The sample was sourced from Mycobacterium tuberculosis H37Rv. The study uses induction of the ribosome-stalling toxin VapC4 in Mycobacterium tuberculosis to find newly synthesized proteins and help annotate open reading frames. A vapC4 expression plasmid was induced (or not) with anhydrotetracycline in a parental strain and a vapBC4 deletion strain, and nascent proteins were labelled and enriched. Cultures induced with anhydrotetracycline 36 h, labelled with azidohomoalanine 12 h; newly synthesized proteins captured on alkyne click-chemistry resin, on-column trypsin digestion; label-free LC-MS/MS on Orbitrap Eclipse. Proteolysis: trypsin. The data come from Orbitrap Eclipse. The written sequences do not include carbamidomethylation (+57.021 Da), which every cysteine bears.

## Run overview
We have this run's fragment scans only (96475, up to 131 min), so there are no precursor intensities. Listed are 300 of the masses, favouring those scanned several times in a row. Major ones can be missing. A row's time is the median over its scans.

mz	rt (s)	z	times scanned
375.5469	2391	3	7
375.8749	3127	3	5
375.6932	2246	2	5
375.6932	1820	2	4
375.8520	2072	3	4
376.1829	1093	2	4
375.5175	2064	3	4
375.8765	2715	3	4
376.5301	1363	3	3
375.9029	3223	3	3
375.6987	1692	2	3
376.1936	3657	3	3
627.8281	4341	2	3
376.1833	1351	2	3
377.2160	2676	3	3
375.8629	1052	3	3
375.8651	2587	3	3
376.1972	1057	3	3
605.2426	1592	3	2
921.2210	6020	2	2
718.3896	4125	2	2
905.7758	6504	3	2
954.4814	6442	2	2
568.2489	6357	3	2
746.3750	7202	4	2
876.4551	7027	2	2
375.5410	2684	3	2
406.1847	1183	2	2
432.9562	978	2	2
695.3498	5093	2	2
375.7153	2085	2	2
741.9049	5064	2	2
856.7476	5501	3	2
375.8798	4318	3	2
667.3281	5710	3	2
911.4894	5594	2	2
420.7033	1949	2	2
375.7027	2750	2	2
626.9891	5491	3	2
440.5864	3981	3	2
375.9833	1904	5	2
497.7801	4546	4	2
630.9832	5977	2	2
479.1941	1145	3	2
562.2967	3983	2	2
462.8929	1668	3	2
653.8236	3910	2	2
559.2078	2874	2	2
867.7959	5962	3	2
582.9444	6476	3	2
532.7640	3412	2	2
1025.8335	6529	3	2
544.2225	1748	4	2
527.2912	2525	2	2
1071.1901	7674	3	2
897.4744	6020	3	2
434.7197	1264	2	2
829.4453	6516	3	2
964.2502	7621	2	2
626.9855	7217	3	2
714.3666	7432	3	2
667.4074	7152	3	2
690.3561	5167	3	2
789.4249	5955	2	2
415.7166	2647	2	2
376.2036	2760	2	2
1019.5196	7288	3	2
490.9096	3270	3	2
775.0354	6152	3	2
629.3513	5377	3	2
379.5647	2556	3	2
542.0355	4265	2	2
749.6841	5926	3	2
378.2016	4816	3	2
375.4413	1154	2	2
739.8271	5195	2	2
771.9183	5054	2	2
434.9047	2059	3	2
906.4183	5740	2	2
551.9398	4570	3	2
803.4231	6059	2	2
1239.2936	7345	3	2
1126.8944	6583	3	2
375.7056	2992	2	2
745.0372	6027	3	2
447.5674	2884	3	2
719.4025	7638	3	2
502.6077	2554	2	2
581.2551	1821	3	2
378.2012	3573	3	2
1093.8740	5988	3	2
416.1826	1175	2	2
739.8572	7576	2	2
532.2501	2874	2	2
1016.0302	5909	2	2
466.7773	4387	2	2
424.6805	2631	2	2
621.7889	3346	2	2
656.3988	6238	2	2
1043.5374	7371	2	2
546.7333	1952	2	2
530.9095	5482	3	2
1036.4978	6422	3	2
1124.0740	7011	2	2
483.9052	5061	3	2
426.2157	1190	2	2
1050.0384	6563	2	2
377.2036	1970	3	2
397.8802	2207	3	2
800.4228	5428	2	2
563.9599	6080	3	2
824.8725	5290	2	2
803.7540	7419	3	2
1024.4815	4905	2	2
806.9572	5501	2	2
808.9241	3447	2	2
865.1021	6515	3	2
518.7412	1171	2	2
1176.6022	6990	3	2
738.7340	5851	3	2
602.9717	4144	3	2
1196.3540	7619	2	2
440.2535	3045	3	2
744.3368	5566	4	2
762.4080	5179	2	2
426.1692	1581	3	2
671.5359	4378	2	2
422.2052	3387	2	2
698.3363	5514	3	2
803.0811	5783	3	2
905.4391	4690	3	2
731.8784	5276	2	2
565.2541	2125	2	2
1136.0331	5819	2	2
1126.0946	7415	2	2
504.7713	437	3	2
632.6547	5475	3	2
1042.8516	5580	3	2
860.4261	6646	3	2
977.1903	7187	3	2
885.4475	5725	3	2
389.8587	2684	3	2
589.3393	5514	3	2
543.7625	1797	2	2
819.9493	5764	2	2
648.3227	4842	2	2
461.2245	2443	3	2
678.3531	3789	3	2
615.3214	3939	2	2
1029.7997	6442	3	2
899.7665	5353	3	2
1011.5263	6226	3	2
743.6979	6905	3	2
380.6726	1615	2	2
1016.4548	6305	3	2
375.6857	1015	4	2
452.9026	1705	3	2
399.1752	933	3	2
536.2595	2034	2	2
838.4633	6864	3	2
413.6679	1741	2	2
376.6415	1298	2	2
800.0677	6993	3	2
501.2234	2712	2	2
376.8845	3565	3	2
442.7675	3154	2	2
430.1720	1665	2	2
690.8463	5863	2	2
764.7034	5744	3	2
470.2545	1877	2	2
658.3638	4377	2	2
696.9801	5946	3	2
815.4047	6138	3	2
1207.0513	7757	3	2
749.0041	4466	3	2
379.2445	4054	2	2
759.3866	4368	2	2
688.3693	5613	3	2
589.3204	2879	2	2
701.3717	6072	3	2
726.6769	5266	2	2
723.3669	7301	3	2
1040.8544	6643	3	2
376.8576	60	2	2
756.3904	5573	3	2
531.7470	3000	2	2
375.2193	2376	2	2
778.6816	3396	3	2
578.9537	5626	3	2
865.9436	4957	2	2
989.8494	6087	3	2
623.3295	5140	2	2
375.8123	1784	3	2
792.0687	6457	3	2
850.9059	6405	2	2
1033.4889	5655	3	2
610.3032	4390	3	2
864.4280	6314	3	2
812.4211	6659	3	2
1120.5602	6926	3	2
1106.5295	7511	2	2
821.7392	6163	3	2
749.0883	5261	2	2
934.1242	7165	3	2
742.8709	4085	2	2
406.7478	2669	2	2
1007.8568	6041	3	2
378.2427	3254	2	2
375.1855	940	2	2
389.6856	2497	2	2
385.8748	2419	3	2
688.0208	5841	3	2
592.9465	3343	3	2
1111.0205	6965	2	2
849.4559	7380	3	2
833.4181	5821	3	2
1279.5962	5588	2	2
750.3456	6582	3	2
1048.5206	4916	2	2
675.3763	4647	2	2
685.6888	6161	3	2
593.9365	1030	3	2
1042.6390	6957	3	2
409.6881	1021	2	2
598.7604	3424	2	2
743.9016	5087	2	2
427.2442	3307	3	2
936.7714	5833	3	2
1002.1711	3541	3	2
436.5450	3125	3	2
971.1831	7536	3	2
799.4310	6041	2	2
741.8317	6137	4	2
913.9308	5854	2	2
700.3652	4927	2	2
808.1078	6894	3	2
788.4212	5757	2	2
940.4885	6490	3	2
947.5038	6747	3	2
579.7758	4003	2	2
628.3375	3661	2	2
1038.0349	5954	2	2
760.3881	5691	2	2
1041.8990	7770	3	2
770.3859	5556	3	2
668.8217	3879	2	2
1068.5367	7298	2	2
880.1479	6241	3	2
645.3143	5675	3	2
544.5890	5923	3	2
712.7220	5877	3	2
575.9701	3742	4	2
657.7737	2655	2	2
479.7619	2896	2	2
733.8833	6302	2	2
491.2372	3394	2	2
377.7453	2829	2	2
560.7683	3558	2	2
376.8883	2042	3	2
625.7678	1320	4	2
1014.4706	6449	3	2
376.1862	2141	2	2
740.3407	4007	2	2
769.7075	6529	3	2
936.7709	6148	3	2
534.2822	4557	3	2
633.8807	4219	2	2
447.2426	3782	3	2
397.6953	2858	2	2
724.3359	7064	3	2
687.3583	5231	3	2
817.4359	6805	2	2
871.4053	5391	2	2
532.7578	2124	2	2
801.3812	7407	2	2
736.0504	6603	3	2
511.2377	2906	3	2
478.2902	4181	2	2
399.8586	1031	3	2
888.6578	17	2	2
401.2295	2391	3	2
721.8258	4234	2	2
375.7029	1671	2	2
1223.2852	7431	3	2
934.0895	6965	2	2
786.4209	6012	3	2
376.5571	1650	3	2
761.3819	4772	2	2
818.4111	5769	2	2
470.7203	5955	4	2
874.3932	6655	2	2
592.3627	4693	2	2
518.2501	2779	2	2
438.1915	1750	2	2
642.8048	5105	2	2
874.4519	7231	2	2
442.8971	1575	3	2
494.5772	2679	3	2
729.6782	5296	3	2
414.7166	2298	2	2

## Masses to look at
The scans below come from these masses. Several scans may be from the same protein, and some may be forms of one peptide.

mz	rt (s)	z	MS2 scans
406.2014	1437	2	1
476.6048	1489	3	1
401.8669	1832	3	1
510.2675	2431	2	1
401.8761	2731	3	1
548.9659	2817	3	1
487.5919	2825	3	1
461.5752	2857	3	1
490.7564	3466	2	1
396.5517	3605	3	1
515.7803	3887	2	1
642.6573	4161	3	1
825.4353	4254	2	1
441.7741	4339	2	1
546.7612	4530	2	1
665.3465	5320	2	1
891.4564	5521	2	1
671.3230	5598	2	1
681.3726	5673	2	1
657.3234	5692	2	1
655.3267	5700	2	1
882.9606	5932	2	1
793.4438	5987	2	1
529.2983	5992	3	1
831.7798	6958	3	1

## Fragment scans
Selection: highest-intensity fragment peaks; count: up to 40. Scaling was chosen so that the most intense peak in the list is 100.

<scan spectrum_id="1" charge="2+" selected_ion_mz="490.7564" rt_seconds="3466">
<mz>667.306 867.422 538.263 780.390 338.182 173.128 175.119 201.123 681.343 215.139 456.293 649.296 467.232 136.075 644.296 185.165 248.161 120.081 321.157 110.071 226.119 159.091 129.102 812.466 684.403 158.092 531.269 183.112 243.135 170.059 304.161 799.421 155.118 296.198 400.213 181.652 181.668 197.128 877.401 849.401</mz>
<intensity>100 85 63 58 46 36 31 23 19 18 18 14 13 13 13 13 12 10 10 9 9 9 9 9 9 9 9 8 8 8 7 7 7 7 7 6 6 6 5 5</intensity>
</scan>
Candidates, best first:
1) LSIEAEYR, 0.99
Fragment assignments: y1 +R at 175.119, y2 +Y at 338.182, y4 +AE at 538.263, y5 +E at 667.306, y6 +I at 780.390, y7 +S at 867.422, b2 +LS at 201.123, y1-17 at 158.092, y2-17 at 321.157, y5-18 at 649.296, b2-18 at 183.112, b3-18 at 296.198, a2 at 173.128, IE-28 internal at 215.139, IE internal at 243.135, imm Y at 136.075

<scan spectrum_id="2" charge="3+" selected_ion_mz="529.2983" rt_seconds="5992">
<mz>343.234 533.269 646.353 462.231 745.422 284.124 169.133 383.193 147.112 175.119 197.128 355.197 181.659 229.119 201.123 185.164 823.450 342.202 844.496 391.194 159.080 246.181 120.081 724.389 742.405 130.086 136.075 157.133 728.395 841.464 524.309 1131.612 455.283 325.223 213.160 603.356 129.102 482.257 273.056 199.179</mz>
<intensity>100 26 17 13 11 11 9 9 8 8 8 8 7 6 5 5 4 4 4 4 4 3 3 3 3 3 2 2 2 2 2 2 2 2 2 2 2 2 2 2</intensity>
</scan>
Candidates, best first:
1) VEILGETVVLAATDR, 0.99
Fragment assignments: y1 +R at 175.119, y3 +TD at 391.194, y4 +A at 462.231, y5 +A at 533.269, y6 +L at 646.353, y7 +V at 745.422, y8 +V at 844.496, y11 +GET at 1131.612, b2 +VE at 229.119, b3 +I at 342.202, b4 +L at 455.283, b7 +GET at 742.405, b8 +V at 841.464, y7-17 at 728.395, b7-18 at 724.389, b8-18 at 823.450, a2 at 201.123

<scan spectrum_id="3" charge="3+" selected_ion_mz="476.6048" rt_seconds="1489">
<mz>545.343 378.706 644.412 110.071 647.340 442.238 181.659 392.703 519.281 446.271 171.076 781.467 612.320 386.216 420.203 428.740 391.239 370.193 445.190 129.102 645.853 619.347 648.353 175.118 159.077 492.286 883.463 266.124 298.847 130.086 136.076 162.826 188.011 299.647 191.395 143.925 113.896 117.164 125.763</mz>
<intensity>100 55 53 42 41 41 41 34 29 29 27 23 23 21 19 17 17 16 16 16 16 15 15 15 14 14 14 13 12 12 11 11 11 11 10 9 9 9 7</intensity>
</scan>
Candidates, best first:
1) ARPGHQHVVITGR, 0.99
Fragment assignments: y1 +R at 175.118, y4 +ITG at 446.271, y5 +V at 545.343, y6 +V at 644.412, y7 +H at 781.467, y7(2+) at 391.239, b5 at 519.281, b6 +Q at 647.340, b7(2+) +H at 392.703, b8 +V at 883.463, b8(2+) at 442.238, a6 at 619.347, TG internal at 159.077, HQ internal at 266.124, PGHQ internal at 420.203, imm H at 110.071

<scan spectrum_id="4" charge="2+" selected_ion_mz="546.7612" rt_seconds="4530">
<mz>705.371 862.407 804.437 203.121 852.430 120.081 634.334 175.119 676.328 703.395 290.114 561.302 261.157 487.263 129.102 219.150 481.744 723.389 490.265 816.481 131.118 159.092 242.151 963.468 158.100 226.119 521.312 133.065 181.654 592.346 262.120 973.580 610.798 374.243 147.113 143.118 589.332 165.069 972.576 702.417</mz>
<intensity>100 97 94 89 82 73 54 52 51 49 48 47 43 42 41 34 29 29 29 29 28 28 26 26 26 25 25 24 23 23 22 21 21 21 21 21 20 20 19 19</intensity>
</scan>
Candidates, best first:
1) MVWDSALDR, 0.99
Fragment assignments: y1 +R at 175.119, y5 at 561.302, y6 +D at 676.328, y7 +W at 862.407, a2 at 203.121, imm W at 159.092
Probable second peptide in the scan: LQEMAFLNK [z=2] - y1 at 147.113, b2 at 242.151, y2 at 261.157, y3 at 374.243, y5 at 592.346, y6 at 723.389, y7 at 852.430

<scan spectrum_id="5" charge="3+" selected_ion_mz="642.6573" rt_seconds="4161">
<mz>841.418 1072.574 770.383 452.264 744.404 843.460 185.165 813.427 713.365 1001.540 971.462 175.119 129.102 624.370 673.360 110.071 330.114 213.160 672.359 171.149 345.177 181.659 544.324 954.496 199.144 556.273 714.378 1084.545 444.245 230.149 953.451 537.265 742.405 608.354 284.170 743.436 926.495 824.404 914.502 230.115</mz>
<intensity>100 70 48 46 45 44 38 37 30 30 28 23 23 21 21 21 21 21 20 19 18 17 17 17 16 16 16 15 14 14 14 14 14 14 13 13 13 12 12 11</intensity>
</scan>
Candidates, best first: none found

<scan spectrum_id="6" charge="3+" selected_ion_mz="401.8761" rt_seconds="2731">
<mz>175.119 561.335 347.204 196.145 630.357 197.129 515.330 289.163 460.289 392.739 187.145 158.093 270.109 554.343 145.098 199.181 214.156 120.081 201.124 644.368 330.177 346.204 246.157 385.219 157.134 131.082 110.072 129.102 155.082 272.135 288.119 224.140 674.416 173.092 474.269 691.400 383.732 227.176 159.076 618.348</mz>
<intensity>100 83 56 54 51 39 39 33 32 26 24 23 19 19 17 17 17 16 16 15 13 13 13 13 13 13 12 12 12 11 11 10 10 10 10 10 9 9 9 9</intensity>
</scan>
Candidates, best first: unassigned

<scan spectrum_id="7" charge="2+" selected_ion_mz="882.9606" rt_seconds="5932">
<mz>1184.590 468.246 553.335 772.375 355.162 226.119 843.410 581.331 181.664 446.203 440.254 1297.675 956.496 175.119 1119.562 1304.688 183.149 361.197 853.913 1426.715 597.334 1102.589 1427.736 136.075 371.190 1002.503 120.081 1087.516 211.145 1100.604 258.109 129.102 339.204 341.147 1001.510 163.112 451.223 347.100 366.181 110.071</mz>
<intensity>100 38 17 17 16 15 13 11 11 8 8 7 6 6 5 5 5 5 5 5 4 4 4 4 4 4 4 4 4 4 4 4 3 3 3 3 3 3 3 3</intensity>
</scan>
Candidates, best first:
1) LPQELPMLAPGQEWR, 0.99
Fragment assignments: y1 +R at 175.119, y2 +W at 361.197, y6 at 772.375, y7 +A at 843.410, y8 +L at 956.496, y10 +PM at 1184.590, y11 +L at 1297.675, y12 +E at 1426.715, b2 +LP at 211.145, b3 +Q at 339.204, b4 +E at 468.246, b5 +L at 581.331, b4-17 at 451.223, a2 at 183.149, a4 at 440.254, a5 at 553.335, PQ internal at 226.119, QE internal at 258.109, PQE internal at 355.162, QEL internal at 371.190

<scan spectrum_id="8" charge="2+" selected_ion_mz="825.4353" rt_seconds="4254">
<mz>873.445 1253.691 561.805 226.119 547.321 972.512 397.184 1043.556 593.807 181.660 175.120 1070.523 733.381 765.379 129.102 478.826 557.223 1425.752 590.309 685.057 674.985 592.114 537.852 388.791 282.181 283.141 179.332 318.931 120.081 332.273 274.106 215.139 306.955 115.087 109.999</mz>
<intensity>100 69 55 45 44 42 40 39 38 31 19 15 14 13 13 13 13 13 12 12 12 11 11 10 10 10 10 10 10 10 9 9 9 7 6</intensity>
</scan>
Candidates, best first:
1) PQGNPLAVPNDGLTTR, 0.99
Fragment assignments: y1 +R at 175.120, y5 at 547.321, y8 +PND at 873.445, y9 +V at 972.512, y10 +A at 1043.556, y12 +PL at 1253.691, b2 +PQ at 226.119, b3 +G at 283.141, b4 +N at 397.184, LT internal at 215.139, PLA internal at 282.181

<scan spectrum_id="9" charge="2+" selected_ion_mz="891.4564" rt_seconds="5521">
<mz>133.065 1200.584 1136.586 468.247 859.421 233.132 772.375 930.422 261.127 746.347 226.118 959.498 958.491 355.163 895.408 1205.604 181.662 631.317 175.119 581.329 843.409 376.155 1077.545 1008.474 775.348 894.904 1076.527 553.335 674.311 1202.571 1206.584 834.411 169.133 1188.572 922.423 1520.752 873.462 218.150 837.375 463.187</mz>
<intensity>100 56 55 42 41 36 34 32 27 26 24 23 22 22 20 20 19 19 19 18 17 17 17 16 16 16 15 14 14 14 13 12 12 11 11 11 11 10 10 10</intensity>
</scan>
Candidates, best first:
1) LPQELPM(ox)LAPGQEWR picked at isotope +1, 0.80
Fragment assignments: y1 +R at 175.119, y6 at 772.375, y7 +A at 843.409, y10 +PM(ox)L at 1200.584, y14(2+) at 834.411, b4 at 468.247, b5 +L at 581.329, y10-64 at 1136.586, a5 at 553.335, APG internal at 226.118, PQE internal at 355.163

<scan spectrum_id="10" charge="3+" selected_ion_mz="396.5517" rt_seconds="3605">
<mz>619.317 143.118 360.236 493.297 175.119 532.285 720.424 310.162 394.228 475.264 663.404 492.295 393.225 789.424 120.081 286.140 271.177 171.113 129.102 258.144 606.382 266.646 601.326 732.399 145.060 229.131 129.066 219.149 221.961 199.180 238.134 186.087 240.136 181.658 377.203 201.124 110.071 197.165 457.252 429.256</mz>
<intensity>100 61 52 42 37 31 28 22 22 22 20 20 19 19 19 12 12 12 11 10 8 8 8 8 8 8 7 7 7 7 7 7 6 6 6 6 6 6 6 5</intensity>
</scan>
Candidates, best first:
1) DGLLGISGN(deam)GKR, 0.99
Fragment assignments: y1 +R at 175.119, y3 +GK at 360.236, y4 +N(deam) at 475.264, y4(2+) at 238.134, y5 +G at 532.285, y5(2+) at 266.646, y6 +S at 619.317, y6(2+) at 310.162, y7 +I at 732.399, y8 +G at 789.424, b3 +DGL at 286.140, y4-18 at 457.252, a2 at 145.060, a3 at 258.144, GL-28 internal at 143.118, GL internal at 171.113, IS internal at 201.124

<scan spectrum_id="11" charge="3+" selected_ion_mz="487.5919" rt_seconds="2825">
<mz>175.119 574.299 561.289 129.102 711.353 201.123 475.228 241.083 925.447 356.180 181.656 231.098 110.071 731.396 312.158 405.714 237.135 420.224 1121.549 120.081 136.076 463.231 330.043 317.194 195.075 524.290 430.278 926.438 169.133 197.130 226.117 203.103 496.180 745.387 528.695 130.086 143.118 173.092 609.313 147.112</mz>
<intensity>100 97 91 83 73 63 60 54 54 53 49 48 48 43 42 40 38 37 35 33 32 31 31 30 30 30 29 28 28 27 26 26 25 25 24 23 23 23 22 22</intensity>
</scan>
Candidates, best first:
1) PNKPVDVHVEGNR, 0.99
Fragment assignments: y1 +R at 175.119, y4 +EGN at 475.228, y5 +V at 574.299, y6 +H at 711.353, y6(2+) at 356.180, y7(2+) +V at 405.714, y8 +D at 925.447, y8(2+) at 463.231, y10(2+) +PV at 561.289, b2-17 at 195.075, b4-17 at 420.224, PV-28 internal at 169.133, PV internal at 197.130, VH internal at 237.135, PVD internal at 312.158, imm H at 110.071

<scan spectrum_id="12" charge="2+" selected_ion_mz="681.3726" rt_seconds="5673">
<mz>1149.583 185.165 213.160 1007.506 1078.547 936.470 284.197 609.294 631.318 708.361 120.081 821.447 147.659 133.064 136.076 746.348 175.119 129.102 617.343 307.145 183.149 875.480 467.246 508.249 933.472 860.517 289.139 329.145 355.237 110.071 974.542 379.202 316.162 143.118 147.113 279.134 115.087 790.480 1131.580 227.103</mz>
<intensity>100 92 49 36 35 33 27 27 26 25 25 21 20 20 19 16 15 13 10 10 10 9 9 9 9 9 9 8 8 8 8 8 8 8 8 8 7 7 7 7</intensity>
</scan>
Candidates, best first:
1) LVAAADLVTEMTK, 0.99
Fragment assignments: y1 +K at 147.113, y3 +MT at 379.202, y4 +E at 508.249, y5 +T at 609.294, y6 +V at 708.361, y7 +L at 821.447, y8 +D at 936.470, y9 +A at 1007.506, y10 +A at 1078.547, y11 +A at 1149.583, b2 +LV at 213.160, b3 +A at 284.197, b4 +A at 355.237, y1-18 at 129.102, y11-18 at 1131.580, a2 at 185.165, AAAD internal at 329.145

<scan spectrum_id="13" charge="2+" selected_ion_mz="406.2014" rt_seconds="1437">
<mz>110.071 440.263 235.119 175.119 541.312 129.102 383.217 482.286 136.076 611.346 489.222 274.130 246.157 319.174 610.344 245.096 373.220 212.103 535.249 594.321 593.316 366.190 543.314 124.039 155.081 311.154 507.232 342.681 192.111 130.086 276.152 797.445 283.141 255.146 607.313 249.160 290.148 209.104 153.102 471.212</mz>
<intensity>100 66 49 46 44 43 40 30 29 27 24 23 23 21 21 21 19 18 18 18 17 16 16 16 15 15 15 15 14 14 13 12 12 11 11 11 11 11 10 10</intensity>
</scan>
Candidates, best first:
1) LYTDGSR, 0.85
Fragment assignments: y1 +R at 175.119, y3 +GS at 319.174, y5 +TD at 535.249, a2 at 249.160, imm Y at 136.076
Probable second peptide in the scan: HPGGASVQVHAR [z=3] - b2 at 235.119, y2 at 246.157, y3 at 383.217, y4 at 482.286, b6 at 507.232, y5 at 610.344

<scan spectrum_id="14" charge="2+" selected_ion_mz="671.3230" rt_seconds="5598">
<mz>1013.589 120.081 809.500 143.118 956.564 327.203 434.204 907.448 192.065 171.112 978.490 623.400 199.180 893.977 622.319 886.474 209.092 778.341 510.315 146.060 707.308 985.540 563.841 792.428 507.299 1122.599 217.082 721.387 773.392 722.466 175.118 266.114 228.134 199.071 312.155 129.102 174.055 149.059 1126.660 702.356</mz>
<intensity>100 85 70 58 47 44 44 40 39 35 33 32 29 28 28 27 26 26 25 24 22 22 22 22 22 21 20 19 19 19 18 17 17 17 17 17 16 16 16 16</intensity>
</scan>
Candidates, best first:
1) ESFADAVSW(diox)VAK, 0.85
Fragment assignments: y5 at 622.319, y6 +V at 721.387, y7 +A at 792.428, y8 +D at 907.448, y9 +A at 978.490, b2 +ES at 217.082, y1-18 at 129.102, b2-18 at 199.071, imm F at 120.081

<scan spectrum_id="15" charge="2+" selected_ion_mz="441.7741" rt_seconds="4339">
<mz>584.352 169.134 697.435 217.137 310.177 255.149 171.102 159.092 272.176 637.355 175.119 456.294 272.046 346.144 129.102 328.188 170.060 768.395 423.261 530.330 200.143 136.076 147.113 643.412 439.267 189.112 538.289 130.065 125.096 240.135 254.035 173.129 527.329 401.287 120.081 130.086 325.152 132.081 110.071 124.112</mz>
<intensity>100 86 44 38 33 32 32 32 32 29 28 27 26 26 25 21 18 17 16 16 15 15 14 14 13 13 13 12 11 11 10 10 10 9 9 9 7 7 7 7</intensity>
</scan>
Candidates, best first:
1) (pyro)-QKLELLR, 0.90
Fragment assignments: y1 +R at 175.119, y3 +LL at 401.287, y4 +E at 530.330, y5 +L at 643.412, b2 +(pyro)-QK at 240.135
Probable second peptide in the scan: LMVDLYK [z=2] - y1 at 147.113, y2 at 310.177, y3 at 423.261, y4 at 538.289, y5 at 637.355, y6 at 768.395

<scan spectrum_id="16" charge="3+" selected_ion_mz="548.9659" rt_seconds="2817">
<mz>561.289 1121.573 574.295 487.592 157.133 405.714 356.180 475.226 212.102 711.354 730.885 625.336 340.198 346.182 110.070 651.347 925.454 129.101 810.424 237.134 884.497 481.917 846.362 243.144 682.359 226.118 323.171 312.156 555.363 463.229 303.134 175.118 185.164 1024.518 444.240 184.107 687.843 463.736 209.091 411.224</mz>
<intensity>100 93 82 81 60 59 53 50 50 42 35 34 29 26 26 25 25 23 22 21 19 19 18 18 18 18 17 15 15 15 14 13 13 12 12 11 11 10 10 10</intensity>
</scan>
Against scan 11, the neutral mass is about 184.12 Da heavier. Recurring here: that scan's y4, y5, y6, y6(2+), y7(2+), y8, y8(2+) and y10(2+).
Candidates, best first:
1) ALPNKPVDVHVEGNR, 0.99
Fragment assignments: y1 +R at 175.118, y3 +GN at 346.182, y4 +E at 475.226, y5 +V at 574.295, y6 +H at 711.354, y6(2+) at 356.180, y7 +V at 810.424, y7(2+) at 405.714, y8 +D at 925.454, y8(2+) at 463.229, y9 +V at 1024.518, y10 +P at 1121.573, y10(2+) at 561.289, y11(2+) +K at 625.336, y12(2+) +N at 682.359, y13(2+) +P at 730.885, y13(3+) at 487.592, a2 at 157.133, PN-28 internal at 184.107, PN internal at 212.102, VH internal at 237.134, NK internal at 243.144, PVD internal at 312.156, PNK internal at 340.198, PVDV internal at 411.224, PNKPVD internal at 651.347, imm H at 110.070

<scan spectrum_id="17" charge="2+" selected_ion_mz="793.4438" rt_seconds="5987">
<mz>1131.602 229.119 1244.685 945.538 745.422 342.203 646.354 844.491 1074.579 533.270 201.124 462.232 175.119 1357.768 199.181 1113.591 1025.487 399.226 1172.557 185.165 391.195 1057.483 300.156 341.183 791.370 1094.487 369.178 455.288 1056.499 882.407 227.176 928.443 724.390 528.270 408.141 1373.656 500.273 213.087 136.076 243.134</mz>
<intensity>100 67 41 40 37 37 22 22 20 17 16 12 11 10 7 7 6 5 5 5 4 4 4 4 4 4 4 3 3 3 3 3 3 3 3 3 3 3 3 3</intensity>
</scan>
Same neutral mass as scan 2, at another charge and at about the same time. The peaks in common include that scan's y1, y3, y4, y5, y6, y7, y8 and y11.
Candidates, best first:
1) VEILGETVVLAATDR, 0.99
Fragment assignments: y1 +R at 175.119, y3 +TD at 391.195, y4 +A at 462.232, y5 +A at 533.270, y6 +L at 646.354, y7 +V at 745.422, y8 +V at 844.491, y9 +T at 945.538, y10 +E at 1074.579, y11 +G at 1131.602, y12 +L at 1244.685, y13 +I at 1357.768, b2 +VE at 229.119, b3 +I at 342.203, b4 +L at 455.288, y11-18 at 1113.591, b7-18 at 724.390, a2 at 201.124, IL-28 internal at 199.181, IL internal at 227.176, EI internal at 243.134, LGE internal at 300.156

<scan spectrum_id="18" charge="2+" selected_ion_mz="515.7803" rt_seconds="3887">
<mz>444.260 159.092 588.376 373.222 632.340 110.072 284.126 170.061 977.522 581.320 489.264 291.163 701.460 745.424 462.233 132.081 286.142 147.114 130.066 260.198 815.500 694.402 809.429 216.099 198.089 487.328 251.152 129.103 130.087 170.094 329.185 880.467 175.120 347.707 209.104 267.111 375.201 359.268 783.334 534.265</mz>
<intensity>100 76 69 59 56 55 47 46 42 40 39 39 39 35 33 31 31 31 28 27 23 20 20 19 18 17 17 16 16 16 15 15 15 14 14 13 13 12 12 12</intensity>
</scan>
Compared with scan 10, this peptide measures about 157.09 Da lighter. Recurring here: scan 10's b3. Shifted by that mass: scan 10's y5 to 375.201 (y4 here), y6 to 462.233 (y5 here), y8 to 632.340 (y7 here).
Candidates, best first:
1) DGLLGISGNGK, 0.99
Fragment assignments: y1 +K at 147.114, y4 +GNG at 375.201, y5 +S at 462.233, y7 +GI at 632.340, y8 +L at 745.424, b3 +DGL at 286.142, y1-18 at 129.103, y1-17 at 130.087
Probable second peptide in the scan: WTNEHTAELPADLHAPTR [z=4] - y1 at 175.120, y3 at 373.222, y4 at 444.260, y5 at 581.320, y6 at 694.402, y7 at 809.429, y8 at 880.467, y9 at 977.522

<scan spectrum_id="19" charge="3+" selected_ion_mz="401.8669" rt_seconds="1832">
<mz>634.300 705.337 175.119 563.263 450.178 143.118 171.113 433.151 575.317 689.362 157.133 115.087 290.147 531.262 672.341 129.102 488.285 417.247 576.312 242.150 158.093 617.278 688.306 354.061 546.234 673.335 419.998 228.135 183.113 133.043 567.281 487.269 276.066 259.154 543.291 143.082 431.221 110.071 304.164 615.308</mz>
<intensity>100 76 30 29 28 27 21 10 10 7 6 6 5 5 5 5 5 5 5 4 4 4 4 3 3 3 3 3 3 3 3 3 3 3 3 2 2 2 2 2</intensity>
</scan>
Candidates, best first:
1) AAAETQDRWR, 0.45
Fragment assignments: y1 +R at 175.119, y3(2+) +RW at 259.154, y6(2+) +TQD at 431.221, y8(2+) +AE at 531.262, b2 +AA at 143.082, y1-17 at 158.093, y4-17 at 615.308, a2 at 115.087
Probable second peptide in the scan: VAALCDR [z=2] - b2 at 171.113, b3 at 242.150, y2 at 290.147, y3 at 450.178, y4 at 563.263, y5 at 634.300, y6 at 705.337

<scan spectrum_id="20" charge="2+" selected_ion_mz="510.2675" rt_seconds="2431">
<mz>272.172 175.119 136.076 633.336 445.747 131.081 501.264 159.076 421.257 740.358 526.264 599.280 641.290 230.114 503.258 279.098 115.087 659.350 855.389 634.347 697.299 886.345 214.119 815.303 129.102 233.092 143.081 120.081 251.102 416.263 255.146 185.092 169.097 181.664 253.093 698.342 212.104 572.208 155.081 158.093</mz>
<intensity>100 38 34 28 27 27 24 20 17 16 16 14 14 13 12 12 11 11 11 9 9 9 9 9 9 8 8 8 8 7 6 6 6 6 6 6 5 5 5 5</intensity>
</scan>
Candidates, best first:
1) ETRPDVFR, 0.80
Fragment assignments: y1 +R at 175.119, y3 +VF at 421.257, y5 +PD at 633.336, y7(2+) +TR at 445.747, b5 at 599.280, b6 +V at 698.342, y1-17 at 158.093, p-18(2+) at 501.264, imm F at 120.081
Probable second peptide in the scan: YDVDYTSR [z=2] - b2 at 279.098, y4 at 526.264, y5 at 641.290, y6 at 740.358, y7 at 855.389

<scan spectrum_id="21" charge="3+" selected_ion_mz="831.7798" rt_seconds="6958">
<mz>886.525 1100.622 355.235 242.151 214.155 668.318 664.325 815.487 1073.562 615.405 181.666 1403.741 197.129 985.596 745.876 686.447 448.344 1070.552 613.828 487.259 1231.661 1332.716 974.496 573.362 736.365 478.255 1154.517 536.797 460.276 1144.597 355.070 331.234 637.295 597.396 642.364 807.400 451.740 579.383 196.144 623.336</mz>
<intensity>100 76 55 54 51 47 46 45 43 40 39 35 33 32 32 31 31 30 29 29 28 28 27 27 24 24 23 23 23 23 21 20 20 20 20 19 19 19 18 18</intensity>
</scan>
Candidates, best first:
1) QLLPTEHTAVATMDVAELIEAIK, 0.99
Fragment assignments: y3 +AIK at 331.234, y4 +E at 460.276, y5 +I at 573.362, y6 +L at 686.447, y7 +E at 815.487, y8 +A at 886.525, y9 +V at 985.596, y10 +D at 1100.622, y11 +M at 1231.661, y12 +T at 1332.716, y13 +A at 1403.741, b2 +QL at 242.151, b3 +L at 355.235, b8-18(2+) at 451.740, b9-17 at 974.496, b9-18(2+) at 487.259, b10-17 at 1073.562, b10-18(2+) at 536.797, b11-17 at 1144.597, b12-17(2+) at 623.336, b14-18(2+) at 745.876, a2 at 214.155, PTEHTA internal at 637.295

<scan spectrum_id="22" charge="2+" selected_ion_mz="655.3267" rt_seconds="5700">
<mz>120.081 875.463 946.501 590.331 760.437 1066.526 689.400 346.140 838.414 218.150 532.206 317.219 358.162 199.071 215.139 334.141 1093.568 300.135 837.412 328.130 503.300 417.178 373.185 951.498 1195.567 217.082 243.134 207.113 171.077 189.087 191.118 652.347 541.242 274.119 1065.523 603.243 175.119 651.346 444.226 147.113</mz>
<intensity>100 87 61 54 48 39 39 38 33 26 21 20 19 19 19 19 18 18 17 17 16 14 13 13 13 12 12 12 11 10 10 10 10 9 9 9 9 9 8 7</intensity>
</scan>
Against scan 14, the neutral mass is about 31.99 Da lighter. Recurring here: scan 14's b2. Moved by the same mass: that scan's y5 to 590.331, y6 to 689.400, y7 to 760.437, y8 to 875.463, y9 to 946.501.
Candidates, best first:
1) ESFADAVSWVAK, 0.99
Fragment assignments: y1 +K at 147.113, y2 +A at 218.150, y3 +V at 317.219, y4 +W at 503.300, y5 +S at 590.331, y6 +V at 689.400, y7 +A at 760.437, y8 +D at 875.463, y9 +A at 946.501, y10 +F at 1093.568, b2 +ES at 217.082, b2-18 at 199.071, b3-18 at 346.140, b4-18 at 417.178, b5-18 at 532.206, b6-18 at 603.243, a2 at 189.087, SW internal at 274.119, FAD internal at 334.141, VSW internal at 373.185, AVSW internal at 444.226, imm F at 120.081
Probable second peptide in the scan: IEDLGEFLTDR [z=2] - y1 at 175.119, b2 at 243.134, b3 at 358.162, y5 at 651.346, y7 at 837.412, y9 at 1065.523

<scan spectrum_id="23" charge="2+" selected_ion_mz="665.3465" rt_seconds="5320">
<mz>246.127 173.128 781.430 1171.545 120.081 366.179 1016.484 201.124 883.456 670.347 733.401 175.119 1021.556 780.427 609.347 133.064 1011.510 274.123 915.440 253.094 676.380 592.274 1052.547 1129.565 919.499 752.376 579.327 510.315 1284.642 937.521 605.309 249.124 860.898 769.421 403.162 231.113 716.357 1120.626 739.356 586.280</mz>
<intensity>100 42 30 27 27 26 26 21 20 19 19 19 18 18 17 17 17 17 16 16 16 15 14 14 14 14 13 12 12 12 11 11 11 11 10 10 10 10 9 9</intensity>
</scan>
Candidates, best first:
1) SLLTYFHYASK, 0.99
Fragment assignments: y5 at 605.309, y6 +F at 752.376, y7 +Y at 915.440, y8 +T at 1016.484, y9 +L at 1129.565, b2 +SL at 201.124, a2 at 173.128, imm F at 120.081
Probable second peptide in the scan: CIECFLCQNVCHVVR [z=3] - y1 at 175.119, b2 at 274.123, b3 at 403.162, y4 at 510.315, y5 at 670.347, y6 at 769.421, y7 at 883.456, y9 at 1171.545, y10 at 1284.642

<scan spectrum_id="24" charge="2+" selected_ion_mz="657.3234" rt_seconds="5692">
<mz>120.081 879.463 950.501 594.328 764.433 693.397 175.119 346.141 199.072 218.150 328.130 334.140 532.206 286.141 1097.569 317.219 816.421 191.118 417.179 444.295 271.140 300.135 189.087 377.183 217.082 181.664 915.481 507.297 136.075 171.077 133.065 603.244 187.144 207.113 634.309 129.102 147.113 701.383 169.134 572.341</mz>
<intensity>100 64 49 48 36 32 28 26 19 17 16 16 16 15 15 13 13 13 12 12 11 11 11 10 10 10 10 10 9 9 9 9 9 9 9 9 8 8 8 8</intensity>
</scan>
Relative to scan 22, the neutral mass is about 3.99 Da heavier. Recurring here: that scan's b2, y1, y2 and y3. Moved by the same mass: that scan's y4 to 507.297, y5 to 594.328, y6 to 693.397, y7 to 764.433, y8 to 879.463.
Candidates, best first:
1) ESFADAVSW(kyn)VAK, 0.90
Fragment assignments: y1 +K at 147.113, y2 +A at 218.150, y3 +V at 317.219, y4 +W(kyn) at 507.297, y5 +S at 594.328, y6 +V at 693.397, y7 +A at 764.433, y8 +D at 879.463, y9 +A at 950.501, y10 +F at 1097.569, b2 +ES at 217.082, y1-18 at 129.102, b2-18 at 199.072, b3-18 at 346.141, b4-18 at 417.179, b5-18 at 532.206, b6-18 at 603.244, a2 at 189.087, DAV internal at 286.141, FAD internal at 334.140, VSW(kyn) internal at 377.183, imm F at 120.081

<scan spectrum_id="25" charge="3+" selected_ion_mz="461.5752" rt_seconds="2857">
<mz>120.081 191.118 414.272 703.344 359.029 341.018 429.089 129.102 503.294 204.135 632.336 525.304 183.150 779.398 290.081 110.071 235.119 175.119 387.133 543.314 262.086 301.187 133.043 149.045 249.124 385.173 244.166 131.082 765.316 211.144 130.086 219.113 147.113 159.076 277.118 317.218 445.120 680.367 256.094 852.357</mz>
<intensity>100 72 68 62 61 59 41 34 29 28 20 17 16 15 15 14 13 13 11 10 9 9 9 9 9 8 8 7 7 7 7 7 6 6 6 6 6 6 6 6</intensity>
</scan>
Candidates, best first:
1) NM(ox)PILAVHTGEGK, 0.90
Fragment assignments: y1 +K at 147.113, y2 +G at 204.135, b2 +NM(ox) at 262.086, y1-18 at 129.102, y1-17 at 130.086, imm H at 110.071
Probable second peptide in the scan: AFCEPIGK [z=2] - b2 at 219.113, y3 at 317.218, y4 at 414.272, y5 at 543.314, y6 at 703.344

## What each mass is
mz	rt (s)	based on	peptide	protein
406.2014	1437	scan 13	LYTDGSR	Dihydroorotate dehydrogenase (A0A066RYF5)
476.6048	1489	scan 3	ARPGHQHVVITGR	cobO
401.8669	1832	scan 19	AAAETQDRWR (only a guess)	Possible exported protein (P96923), if the peptide is right
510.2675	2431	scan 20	ETRPDVFR (uncertain)	Possible exported protein (P96923), if the peptide is right
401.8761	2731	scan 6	unknown	-
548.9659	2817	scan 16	ALPNKPVDVHVEGNR	dnaN
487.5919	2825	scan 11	PNKPVDVHVEGNR	dnaN
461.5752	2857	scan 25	NM(ox)PILAVHTGEGK	cobO
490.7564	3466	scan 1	LSIEAEYR	Dihydroorotate dehydrogenase (A0A066RYF5)
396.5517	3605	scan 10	DGLLGISGN(deam)GKR	dnaN
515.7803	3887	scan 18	DGLLGISGNGK	dnaN
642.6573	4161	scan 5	unknown	-
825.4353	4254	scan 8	PQGNPLAVPNDGLTTR	cobO
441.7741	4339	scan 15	(pyro)-QKLELLR	Possible exported protein (P96923)
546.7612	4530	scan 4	MVWDSALDR	Possible exported protein (P96923)
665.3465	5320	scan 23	SLLTYFHYASK	Possible exported protein (P96923)
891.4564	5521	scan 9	LPQELPM(ox)LAPGQEWR picked at isotope +1 (uncertain)	Possible exported protein (P96923), if the peptide is right
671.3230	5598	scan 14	ESFADAVSW(diox)VAK	dnaN
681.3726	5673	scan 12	LVAAADLVTEMTK	cobO
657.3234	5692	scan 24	ESFADAVSW(kyn)VAK	dnaN
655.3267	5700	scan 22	ESFADAVSWVAK	dnaN
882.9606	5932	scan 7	LPQELPMLAPGQEWR	Possible exported protein (P96923)
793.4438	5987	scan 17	VEILGETVVLAATDR	dnaN
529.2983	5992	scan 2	VEILGETVVLAATDR	dnaN
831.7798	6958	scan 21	QLLPTEHTAVATMDVAELIEAIK	dnaN

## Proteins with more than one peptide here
- Scans 1 and 13: 2 peptides of Dihydroorotate dehydrogenase (A4S10_02252, A0A066RYF5). These scans cover residues 44-51 and 60-66 of its 93 residues.
- Scans 2, 10, 11, 14, 16, 17, 18, 21, 22 and 24: 7 peptides of Beta sliding clamp (dnaN, P9WNU1). These scans cover residues 20-31, 92-106, 169-183, 237-248 and 263-285 of its 402 residues.
- Scans 3, 8, 12 and 25: 4 peptides of Probable cob(I)alamin adenosyltransferase CobO (Corrinoid adenosyltransferase) (Corrinoid adotransferase activity) (cobO, I6Y1V6). These scans cover residues 2-17, 21-33, 160-172 and 178-190 of its 207 residues.
- Scans 4, 7, 15 and 23: 4 peptides of Possible exported protein (Rv0633c, P96923). These scans cover residues 118-141 and 209-226 of its 279 residues. Scans 9, 19 and 20 may belong here too.